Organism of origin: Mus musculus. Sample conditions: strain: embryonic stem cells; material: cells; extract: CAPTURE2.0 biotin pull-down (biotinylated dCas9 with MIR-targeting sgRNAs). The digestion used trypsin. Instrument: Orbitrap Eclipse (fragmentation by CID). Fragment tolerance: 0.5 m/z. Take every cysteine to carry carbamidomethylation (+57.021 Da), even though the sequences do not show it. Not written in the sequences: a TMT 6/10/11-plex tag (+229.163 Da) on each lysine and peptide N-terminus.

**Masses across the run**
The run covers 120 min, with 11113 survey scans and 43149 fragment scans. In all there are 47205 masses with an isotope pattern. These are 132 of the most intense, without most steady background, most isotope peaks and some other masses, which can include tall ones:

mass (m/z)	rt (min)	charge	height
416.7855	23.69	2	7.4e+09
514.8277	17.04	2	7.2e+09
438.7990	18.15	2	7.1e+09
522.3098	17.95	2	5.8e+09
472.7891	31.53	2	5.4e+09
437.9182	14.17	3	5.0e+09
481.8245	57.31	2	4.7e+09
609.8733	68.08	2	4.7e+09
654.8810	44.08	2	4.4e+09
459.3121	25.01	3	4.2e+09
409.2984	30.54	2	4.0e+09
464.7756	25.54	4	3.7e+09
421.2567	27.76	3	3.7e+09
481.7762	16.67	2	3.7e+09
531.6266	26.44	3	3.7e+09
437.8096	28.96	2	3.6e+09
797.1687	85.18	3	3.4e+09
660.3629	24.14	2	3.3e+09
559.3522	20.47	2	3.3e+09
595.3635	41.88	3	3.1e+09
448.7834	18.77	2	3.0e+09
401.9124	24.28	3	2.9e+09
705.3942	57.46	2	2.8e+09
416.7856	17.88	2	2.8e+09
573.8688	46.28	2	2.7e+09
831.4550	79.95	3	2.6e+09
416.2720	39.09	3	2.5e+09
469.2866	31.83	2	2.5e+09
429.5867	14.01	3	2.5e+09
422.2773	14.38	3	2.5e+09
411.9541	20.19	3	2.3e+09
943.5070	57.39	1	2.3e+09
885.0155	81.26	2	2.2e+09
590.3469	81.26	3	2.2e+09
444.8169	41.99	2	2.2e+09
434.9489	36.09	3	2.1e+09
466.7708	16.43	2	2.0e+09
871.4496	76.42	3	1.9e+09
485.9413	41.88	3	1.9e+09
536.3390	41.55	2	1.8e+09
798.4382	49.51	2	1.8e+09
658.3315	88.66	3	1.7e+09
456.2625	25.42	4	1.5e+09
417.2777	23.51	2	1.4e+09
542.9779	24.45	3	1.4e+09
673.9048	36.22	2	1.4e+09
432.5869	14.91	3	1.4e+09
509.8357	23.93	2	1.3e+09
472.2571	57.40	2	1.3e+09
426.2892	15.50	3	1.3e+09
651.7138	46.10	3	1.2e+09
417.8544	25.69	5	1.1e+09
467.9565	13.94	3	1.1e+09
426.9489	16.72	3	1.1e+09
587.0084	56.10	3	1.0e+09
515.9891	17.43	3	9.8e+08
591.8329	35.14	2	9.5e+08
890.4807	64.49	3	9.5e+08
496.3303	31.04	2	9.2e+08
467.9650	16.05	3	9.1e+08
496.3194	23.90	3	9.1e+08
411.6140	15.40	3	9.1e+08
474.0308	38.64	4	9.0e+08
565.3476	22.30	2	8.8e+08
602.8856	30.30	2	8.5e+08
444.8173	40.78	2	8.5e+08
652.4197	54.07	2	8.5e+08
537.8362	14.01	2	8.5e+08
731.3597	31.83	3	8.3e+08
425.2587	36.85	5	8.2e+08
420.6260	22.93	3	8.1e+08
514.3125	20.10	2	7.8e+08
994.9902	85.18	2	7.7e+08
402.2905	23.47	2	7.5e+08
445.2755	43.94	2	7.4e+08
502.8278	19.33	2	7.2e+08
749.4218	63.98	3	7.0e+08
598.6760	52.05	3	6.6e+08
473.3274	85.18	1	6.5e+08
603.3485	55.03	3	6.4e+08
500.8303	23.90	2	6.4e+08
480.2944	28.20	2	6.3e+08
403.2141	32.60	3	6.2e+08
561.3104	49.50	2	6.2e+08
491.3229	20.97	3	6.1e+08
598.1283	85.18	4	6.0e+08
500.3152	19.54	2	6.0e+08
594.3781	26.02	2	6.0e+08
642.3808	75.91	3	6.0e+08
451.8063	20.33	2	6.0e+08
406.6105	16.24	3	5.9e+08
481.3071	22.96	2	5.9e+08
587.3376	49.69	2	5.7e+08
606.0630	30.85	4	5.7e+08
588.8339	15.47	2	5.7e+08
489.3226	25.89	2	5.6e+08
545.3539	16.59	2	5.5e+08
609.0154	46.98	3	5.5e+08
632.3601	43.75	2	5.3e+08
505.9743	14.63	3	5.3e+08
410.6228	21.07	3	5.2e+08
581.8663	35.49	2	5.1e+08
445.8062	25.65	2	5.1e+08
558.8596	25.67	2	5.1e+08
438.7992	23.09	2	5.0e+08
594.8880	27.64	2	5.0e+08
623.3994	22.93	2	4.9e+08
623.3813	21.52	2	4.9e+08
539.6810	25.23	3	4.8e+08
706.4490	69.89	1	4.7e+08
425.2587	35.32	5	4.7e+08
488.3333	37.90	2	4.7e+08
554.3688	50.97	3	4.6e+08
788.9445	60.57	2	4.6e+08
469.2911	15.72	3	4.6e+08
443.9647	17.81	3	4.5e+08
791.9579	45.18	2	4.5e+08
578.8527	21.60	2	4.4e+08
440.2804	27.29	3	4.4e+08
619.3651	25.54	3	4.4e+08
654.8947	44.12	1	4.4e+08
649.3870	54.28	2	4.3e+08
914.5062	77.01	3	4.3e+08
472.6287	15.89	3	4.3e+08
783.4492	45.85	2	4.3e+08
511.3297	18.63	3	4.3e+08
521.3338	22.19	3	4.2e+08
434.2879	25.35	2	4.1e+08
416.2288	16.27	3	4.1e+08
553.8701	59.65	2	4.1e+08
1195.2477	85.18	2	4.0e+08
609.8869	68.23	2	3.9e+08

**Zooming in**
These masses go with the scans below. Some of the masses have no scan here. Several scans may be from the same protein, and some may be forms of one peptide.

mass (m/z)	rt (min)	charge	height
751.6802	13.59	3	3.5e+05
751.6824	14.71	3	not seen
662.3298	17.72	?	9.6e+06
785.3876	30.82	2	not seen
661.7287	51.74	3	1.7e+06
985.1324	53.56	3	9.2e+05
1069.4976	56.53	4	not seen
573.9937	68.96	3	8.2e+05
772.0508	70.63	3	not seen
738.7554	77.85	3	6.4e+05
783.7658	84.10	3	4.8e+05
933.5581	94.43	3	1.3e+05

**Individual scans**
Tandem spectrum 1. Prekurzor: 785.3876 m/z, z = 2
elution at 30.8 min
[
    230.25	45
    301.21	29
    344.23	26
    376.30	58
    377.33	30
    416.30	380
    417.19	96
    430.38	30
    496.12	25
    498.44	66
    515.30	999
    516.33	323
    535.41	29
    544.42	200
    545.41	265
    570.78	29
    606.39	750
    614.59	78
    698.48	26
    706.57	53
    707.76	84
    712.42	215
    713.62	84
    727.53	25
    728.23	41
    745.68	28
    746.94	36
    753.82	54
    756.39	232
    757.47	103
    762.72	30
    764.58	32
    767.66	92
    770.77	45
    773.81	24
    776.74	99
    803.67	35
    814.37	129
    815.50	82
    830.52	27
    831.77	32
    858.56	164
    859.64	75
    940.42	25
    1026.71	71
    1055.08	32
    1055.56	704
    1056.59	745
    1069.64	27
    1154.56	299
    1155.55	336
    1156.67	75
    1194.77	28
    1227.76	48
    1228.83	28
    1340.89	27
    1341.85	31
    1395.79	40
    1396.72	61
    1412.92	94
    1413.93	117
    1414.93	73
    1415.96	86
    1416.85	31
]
Assignments: 515.30 (y4+) | 814.37 (y7+ +LAD) | 1154.56 (y10+ +PQD) | 301.21 (b1+ +A) | 416.30 (b2+ +D) | 756.39 (b5+ +PQD) | 940.42 (b7+ +LA) | 1055.56 (b8+ +D) | 1395.79 (b11+ +PQD) | 776.74 (prec-H2O++) | 417.19 (b2+ 13C) | 516.33 (y4+ 13C) | 757.47 (b5+ 13C) | 815.50 (y7+ 13C)
Interpretation: ADPQDLADPQDR (0.98)
Source protein: Germ cell nuclear acidic protein (Gcna, A0A1D9BZF0)

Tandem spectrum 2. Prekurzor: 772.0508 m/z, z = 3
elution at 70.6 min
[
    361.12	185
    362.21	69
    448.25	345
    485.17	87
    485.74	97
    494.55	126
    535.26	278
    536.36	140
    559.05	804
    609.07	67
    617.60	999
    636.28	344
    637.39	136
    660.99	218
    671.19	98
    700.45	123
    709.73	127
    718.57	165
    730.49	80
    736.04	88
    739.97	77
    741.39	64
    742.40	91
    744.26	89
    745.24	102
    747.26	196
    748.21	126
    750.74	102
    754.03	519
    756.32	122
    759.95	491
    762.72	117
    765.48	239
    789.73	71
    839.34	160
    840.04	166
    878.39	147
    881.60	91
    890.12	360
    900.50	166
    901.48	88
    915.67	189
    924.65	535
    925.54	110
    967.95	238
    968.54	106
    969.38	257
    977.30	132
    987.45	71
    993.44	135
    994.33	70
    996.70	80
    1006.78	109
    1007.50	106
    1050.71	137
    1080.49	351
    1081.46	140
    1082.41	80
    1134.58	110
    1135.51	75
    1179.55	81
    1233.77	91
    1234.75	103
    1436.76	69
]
Assignments: 361.12 (y3+ +GER) | 448.25 (y4+ +S) | 535.26 (y5+ +S) | 636.28 (y6+ +T) | 765.48 (y7+ +E) | 878.39 (y8+ +I) | 993.44 (y9+ +D) | 1080.49 (y10+ +S) | 1179.55 (y11+ +V) | 900.50 (b6+) | 987.45 (b7+ +S) | 1134.58 (b8+ +F) | 1233.77 (b9+ +V) | 617.60 (b9++) | 660.99 (b10++ +S) | 718.57 (b11++ +D) | 839.34 (b13++ +IE) | 890.12 (b14++ +T) | 924.65 (b15-H2O++) | 967.95 (b16-H2O++) | 996.70 (b17-H2O++) | 637.39 (y6+ 13C) | 901.48 (b6+ 13C) | 994.33 (y9+ 13C) | 1081.46 (y10+ 13C) | 1135.51 (b8+ 13C)
Interpretation: LDVNTQSFVSDIETSSGER with an M+1 precursor (0.99)
Source protein: a variant or close relative of Telomere-associated protein RIF1 (Rif1, Q6PR54)

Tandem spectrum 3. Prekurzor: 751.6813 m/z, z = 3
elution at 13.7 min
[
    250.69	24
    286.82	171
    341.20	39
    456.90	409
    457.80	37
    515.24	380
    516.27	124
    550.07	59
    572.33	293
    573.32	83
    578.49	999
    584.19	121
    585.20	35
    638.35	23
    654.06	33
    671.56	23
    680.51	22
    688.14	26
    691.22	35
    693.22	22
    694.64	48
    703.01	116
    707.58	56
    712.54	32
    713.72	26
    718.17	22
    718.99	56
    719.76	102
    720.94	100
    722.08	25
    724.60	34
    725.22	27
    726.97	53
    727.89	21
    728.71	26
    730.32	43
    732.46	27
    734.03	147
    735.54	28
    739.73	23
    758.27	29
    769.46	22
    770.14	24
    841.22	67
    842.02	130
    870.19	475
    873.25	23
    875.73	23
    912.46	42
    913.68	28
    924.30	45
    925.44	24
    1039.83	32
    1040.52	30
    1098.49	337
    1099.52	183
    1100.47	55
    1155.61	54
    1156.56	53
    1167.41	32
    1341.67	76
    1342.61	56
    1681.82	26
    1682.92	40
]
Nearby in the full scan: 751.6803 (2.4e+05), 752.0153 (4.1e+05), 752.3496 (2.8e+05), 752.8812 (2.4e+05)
Assignments: 515.24 (y4+) | 758.27 (y7+ +GAD) | 873.25 (y8+ +D) | 1098.49 (y10+ +PQ) | 1341.67 (y13+ +GAD) | 671.56 (y13++) | 728.71 (y14++ +D) | 1681.82 (y16+ +PQ) | 572.33 (b3+ +RAD) | 286.82 (b3++) | 912.46 (b6+ +PQD) | 456.90 (b6++) | 1040.52 (b8+ +GA) | 1155.61 (b9+ +D) | 578.49 (b9++) | 870.19 (b15++) | 719.76 (y14-H2O++) | 769.46 (a5+) | 516.27 (y4+ 13C) | 573.32 (b3+ 13C) | 1099.52 (y10+ 13C) | 1342.61 (y13+ 13C)
Interpretation: RADPQDGADPQDGADPQDR (0.99)
Source protein: Germ cell nuclear acidic protein (Gcna, A0A1D9BZF0)

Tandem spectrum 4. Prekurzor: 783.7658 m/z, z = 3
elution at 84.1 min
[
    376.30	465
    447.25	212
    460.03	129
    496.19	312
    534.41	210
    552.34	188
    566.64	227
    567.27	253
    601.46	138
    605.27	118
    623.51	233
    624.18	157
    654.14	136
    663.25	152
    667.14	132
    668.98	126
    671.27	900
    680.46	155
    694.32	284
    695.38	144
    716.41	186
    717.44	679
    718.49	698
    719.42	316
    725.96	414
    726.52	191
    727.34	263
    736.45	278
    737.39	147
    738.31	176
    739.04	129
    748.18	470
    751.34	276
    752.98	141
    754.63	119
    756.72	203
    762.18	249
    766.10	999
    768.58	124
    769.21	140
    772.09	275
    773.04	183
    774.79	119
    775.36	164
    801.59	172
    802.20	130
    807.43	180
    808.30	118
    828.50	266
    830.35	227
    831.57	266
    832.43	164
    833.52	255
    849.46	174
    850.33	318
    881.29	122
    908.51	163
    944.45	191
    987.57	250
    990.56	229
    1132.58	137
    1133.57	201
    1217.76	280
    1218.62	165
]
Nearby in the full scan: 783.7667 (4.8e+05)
Assignments: 376.30 (y1+ +K) | 447.25 (y2+ +A) | 534.41 (y3+ +S) | 694.32 (y4+ +C) | 807.43 (y5+ +L) | 1132.58 (y8+ +PDI) | 624.18 (y9++ +N) | 680.46 (y10++ +L) | 990.56 (b7+) | 552.34 (b8++ +L) | 1217.76 (b9+ +N) | 772.09 (b12++ +PDI) | 828.50 (b13++ +L) | 908.51 (b14++ +C) | 987.57 (b16++ +SA) | 695.38 (y4+ 13C) | 808.30 (y5+ 13C) | 1218.62 (b9+ 13C)
Interpretation: SLIDNFALNPDILCSAK (0.99)
Source protein: Telomere-associated protein RIF1 (Rif1, Q6PR54)

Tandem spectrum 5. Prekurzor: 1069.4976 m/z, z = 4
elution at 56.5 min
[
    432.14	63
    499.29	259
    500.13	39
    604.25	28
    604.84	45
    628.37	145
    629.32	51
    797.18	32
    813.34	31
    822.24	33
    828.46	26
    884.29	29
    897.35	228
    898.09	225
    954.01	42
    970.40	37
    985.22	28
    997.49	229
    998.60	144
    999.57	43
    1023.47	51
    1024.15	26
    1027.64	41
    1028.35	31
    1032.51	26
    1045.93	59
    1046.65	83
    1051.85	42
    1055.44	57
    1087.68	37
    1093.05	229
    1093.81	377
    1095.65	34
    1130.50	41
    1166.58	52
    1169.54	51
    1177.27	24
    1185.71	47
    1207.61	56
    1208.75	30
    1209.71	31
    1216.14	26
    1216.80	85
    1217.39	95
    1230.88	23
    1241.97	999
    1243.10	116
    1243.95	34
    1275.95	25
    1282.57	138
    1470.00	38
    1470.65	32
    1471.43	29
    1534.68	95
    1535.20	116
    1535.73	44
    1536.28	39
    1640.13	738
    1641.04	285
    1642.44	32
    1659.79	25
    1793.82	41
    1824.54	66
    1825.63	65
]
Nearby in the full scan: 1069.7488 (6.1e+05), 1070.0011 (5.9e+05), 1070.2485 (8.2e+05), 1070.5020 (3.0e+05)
Assignments: 432.14 (y3+ +CPR) | 628.37 (y5+ +PV) | 813.34 (y7+ +GQ) | 997.49 (y9+ +PS) | 499.29 (y9++) | 1207.61 (y11+ +PI) | 954.01 (y18++) | 1045.93 (y20++ +PS) | 1055.44 (b8+) | 1093.05 (b18++) | 1241.97 (b21++ +PSL) | 1640.13 (b29++) | 1824.54 (b33++) | 1534.68 (b27++ or b12-NH3+) | 629.32 (y5+ 13C) | 998.60 (y9+ 13C) | 1208.75 (y11+ 13C)
Interpretation: ADPQDLADPQDRGDSQDMPSLPGTSDEPIPSGQPVCPR (0.90)
Source protein: Germ cell nuclear acidic protein (Gcna, A0A1D9BZF0)

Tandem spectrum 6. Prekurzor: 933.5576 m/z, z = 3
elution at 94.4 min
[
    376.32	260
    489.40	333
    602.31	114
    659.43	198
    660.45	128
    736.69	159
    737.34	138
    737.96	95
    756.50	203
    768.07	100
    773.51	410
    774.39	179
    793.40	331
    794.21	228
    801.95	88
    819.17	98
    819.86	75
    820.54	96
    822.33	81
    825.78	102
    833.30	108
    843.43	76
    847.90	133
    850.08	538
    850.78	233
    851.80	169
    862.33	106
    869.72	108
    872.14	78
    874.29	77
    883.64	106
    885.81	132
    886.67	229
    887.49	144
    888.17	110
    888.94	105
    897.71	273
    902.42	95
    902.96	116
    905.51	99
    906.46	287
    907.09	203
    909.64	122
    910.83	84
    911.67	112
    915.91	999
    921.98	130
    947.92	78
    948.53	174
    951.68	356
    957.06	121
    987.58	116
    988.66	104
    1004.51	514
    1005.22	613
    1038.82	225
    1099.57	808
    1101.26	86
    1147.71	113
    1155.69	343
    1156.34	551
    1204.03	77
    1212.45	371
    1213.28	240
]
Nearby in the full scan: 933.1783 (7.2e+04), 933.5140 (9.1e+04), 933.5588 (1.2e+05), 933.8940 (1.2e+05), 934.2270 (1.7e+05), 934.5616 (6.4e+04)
Assignments: 376.32 (y1+ +K) | 489.40 (y2+ +I) | 659.43 (y4+ +GI) | 773.51 (y5+ +N) | 886.67 (y6+ +L) | 987.58 (y7+ +T) | 793.40 (b13++) | 850.08 (b14++ +L) | 957.06 (b16++ +LT) | 1099.57 (b19++ +LNG) | 1155.69 (b20++ +I) | 1212.45 (b21++ +I) | 756.50 (y5-NH3+) | 947.92 (b16-H2O++) | 906.46 (b15++ or y14++) | 774.39 (y5+ 13C) | 887.49 (y6+ 13C)
Interpretation: ITSGLSEANIQELLLTLNGIIK (0.90)
Source protein: Telomere-associated protein RIF1 (Rif1, Q6PR54)

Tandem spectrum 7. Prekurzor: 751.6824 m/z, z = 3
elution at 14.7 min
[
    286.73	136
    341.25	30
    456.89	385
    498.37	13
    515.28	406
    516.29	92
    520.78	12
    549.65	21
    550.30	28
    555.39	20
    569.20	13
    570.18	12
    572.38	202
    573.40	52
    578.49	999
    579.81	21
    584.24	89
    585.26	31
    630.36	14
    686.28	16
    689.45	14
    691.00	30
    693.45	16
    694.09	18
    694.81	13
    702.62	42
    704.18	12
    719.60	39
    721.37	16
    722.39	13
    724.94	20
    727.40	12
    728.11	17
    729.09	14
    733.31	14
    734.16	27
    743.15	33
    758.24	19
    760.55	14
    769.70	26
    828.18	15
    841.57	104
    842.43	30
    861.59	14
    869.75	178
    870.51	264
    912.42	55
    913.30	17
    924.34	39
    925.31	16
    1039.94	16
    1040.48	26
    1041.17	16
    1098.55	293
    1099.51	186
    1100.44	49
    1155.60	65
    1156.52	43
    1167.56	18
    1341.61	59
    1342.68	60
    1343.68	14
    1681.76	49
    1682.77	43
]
Same precursor as scan 3. Shared peaks include that scan's b6++, b9+, b9++, b15++, y4+, y10+, y13+ and y16+.
Assignments: 515.28 (y4+) | 630.36 (y5+ +D) | 1098.55 (y10+) | 549.65 (y10++) | 1341.61 (y13+ +GAD) | 1681.76 (y16+ +PQD) | 841.57 (y16++) | 572.38 (b3+ +RAD) | 286.73 (b3++) | 912.42 (b6+ +PQD) | 456.89 (b6++) | 1155.60 (b9+ +GAD) | 578.49 (b9++) | 691.00 (b11++ +PQ) | 869.75 (b15++) | 555.39 (b3-NH3+) | 516.29 (y4+ 13C) | 573.40 (b3+ 13C) | 913.30 (b6+ 13C) | 1099.51 (y10+ 13C) | 1156.52 (b9+ 13C) | 1342.68 (y13+ 13C) | 1682.77 (y16+ 13C)
Interpretation: RADPQDGADPQDGADPQDR (0.99)
Source protein: Germ cell nuclear acidic protein (Gcna, A0A1D9BZF0)

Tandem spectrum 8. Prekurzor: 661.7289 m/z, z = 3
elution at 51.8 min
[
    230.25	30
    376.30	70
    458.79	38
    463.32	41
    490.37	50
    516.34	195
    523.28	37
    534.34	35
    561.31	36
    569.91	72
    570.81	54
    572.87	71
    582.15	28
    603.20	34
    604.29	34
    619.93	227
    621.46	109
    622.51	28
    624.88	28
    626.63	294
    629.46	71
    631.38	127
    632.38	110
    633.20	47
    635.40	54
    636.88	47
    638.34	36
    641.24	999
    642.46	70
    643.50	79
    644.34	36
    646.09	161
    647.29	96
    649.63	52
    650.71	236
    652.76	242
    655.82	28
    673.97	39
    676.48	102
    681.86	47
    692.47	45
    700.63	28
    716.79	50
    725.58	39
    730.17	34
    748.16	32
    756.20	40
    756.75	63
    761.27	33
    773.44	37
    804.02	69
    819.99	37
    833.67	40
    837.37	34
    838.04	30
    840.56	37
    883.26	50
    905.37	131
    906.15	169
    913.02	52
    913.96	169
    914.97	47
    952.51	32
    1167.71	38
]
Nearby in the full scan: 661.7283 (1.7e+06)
Assignments: 376.30 (y1+ +K) | 463.32 (y2+ +S) | 621.46 (y4+ +SA) | 692.47 (y5+ +A) | 952.51 (y7+ +IF) | 572.87 (b6++) | 681.86 (b8++ +FA) | 725.58 (b9++ +S) | 641.24 (y10-NH3++) | 516.34 (b5++ or y3-H2O+) | 622.51 (y4+ 13C)
Interpretation: VKETDIFASASK (0.99)
Source protein: a variant or close relative of Telomere-associated protein RIF1 (Rif1, Q6PR54)

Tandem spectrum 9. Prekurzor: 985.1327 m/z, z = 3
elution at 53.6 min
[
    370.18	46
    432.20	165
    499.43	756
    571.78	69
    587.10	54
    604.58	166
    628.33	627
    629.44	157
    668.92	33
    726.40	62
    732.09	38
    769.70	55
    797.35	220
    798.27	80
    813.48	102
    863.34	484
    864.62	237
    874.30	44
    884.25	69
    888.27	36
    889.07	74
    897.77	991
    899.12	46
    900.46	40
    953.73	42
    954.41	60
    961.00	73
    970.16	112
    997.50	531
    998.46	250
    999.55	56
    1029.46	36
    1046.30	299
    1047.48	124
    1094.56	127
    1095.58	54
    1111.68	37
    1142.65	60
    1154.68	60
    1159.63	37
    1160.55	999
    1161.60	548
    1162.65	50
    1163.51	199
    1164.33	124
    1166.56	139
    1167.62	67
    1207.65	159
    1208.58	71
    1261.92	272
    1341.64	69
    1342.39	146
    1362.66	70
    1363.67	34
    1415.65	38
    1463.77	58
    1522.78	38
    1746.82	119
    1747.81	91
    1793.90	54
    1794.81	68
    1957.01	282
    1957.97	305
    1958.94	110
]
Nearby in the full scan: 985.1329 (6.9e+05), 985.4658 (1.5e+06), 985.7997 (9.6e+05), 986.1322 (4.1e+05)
Against scan 5, this peptide measures about 1321.59 Da lighter. Shared peaks include that scan's y3+, y5+, y7+, y9+, y9++, y11+ and y20++. Shifted by that mass, divided by the ion's charge: scan 5's b33++ to 1163.51 (b21++ here).
Assignments: 432.20 (y3+ +CPR) | 628.33 (y5+ +PV) | 813.48 (y7+ +GQ) | 900.46 (y8+ +S) | 997.50 (y9+ +P) | 499.43 (y9++) | 1207.65 (y11+ +PI) | 604.58 (y11++) | 668.92 (y12++ +E) | 726.40 (y13++ +D) | 1793.90 (y17+) | 897.77 (y17++) | 1046.30 (y20++ +PSL) | 1111.68 (y21++ +M) | 863.34 (b6+) | 1160.55 (b9+ +PSL) | 1415.65 (b12+ +PGT) | 1746.82 (b15+ +SDE) | 1957.01 (b17+ +PI) | 1163.51 (b21++) | 1261.92 (b23++ +PV) | 1341.64 (b24++ +C) | 1029.46 (b8-H2O+) | 1142.65 (b9-H2O+) | 970.16 (b17-H2O++) | 1154.68 (b21-H2O++) | 629.44 (y5+ 13C) | 998.46 (y9+ 13C) | 1161.60 (b9+ 13C) | 1208.58 (y11+ 13C) | 1747.81 (b15+ 13C) | 1794.81 (y17+ 13C) | 1957.97 (b17+ 13C)
Interpretation: GDSQDMPSLPGTSDEPIPSGQPVCPR (0.99)
Source protein: Germ cell nuclear acidic protein (Gcna, A0A1D9BZF0)

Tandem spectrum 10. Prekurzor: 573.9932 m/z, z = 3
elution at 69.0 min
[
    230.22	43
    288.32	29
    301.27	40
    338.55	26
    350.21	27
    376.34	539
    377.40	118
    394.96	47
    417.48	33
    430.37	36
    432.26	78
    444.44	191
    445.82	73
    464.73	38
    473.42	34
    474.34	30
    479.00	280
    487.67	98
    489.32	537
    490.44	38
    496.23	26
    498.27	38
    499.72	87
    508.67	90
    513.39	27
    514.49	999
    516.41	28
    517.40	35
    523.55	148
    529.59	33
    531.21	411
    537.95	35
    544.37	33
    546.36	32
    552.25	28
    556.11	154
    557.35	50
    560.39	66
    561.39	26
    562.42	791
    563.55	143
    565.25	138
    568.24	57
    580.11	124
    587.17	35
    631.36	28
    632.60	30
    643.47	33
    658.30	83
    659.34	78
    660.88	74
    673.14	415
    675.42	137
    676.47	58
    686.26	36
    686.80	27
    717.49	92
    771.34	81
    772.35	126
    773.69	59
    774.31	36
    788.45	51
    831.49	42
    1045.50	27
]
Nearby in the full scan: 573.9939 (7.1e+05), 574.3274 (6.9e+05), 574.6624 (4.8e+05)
Assignments: 376.34 (y1+ +K) | 562.42 (y2+ +W) | 675.42 (y3+ +I) | 516.41 (y7++) | 788.45 (b6+) | 444.44 (b7++ +V) | 487.67 (b8++ +S) | 1045.50 (b9+ +A) | 523.55 (b9++) | 580.11 (b10++ +I) | 673.14 (b11++ +W) | 544.37 (y2-H2O+) | 479.00 (b8-H2O++) | 514.49 (b9-H2O++) | 377.40 (y1+ 13C) | 563.55 (y2+ 13C) | 676.47 (y3+ 13C)
Interpretation: DASDAVVSAIWK (0.98)
Source protein: Telomere-associated protein RIF1 (Rif1, Q6PR54)

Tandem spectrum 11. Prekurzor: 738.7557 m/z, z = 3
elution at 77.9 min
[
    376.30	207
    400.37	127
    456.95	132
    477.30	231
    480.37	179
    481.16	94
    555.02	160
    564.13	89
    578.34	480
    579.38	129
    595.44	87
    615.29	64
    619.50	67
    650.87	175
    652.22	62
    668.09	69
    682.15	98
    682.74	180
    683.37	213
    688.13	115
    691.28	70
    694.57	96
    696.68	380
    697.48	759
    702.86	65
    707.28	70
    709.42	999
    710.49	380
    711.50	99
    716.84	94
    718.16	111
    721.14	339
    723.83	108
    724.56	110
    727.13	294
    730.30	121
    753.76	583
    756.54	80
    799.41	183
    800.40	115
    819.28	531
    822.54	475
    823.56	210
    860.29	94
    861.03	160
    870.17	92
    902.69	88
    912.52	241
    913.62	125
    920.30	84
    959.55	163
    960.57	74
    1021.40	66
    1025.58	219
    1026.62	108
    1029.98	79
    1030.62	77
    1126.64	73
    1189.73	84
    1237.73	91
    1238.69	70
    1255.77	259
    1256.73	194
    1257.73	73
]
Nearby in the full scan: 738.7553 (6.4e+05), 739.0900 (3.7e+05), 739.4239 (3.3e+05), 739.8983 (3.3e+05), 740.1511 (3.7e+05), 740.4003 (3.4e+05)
Assignments: 376.30 (y1+ +K) | 477.30 (y2+ +T) | 578.34 (y3+ +T) | 709.42 (y4+ +M) | 822.54 (y5+ +L) | 959.55 (y6+ +H) | 480.37 (y6++) | 1189.73 (y8+ +TE) | 595.44 (y8++) | 615.29 (b3+ +QQE) | 799.41 (b5+ +IA) | 912.52 (b6+ +L) | 1025.58 (b7+ +I) | 1126.64 (b8+ +T) | 564.13 (b8++) | 1255.77 (b9+ +E) | 696.68 (b10++ +H) | 753.76 (b11++ +L) | 819.28 (b12++ +M) | 555.02 (b8-H2O++) | 1237.73 (b9-H2O+) | 619.50 (b9-H2O++) | 920.30 (b14++ or y14-H2O++) | 579.38 (y3+ 13C) | 710.49 (y4+ 13C) | 823.56 (y5+ 13C) | 913.62 (b6+ 13C) | 960.57 (y6+ 13C) | 1026.62 (b7+ 13C) | 1256.73 (b9+ 13C)
Interpretation: QQEIALITEHLMTTK (0.99)
Source protein: Telomere-associated protein RIF1 (Rif1, Q6PR54)

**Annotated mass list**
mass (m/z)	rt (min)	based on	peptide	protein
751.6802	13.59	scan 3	RADPQDGADPQDGADPQDR	Gcna
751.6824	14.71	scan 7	RADPQDGADPQDGADPQDR	Gcna
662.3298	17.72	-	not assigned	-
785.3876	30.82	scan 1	ADPQDLADPQDR	Gcna
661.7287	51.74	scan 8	VKETDIFASASK	a variant or close relative of Rif1
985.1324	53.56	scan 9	GDSQDMPSLPGTSDEPIPSGQPVCPR	Gcna
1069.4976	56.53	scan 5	ADPQDLADPQDRGDSQDMPSLPGTSDEPIPSGQPVCPR	Gcna
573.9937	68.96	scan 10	DASDAVVSAIWK	Rif1
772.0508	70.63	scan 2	LDVNTQSFVSDIETSSGER with an M+1 precursor	a variant or close relative of Rif1
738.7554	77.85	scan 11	QQEIALITEHLMTTK	Rif1
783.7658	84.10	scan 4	SLIDNFALNPDILCSAK	Rif1
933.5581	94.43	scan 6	ITSGLSEANIQELLLTLNGIIK	Rif1

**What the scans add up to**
- Scans 1, 3, 5, 7 and 9: 4 peptides of Germ cell nuclear acidic protein (Gcna, A0A1D9BZF0). These scans cover residues 416-472 of its 507 residues.
- Scans 2, 4, 6, 8, 10 and 11: 6 peptides of Telomere-associated protein RIF1 (Rif1, Q6PR54) or of its close relatives.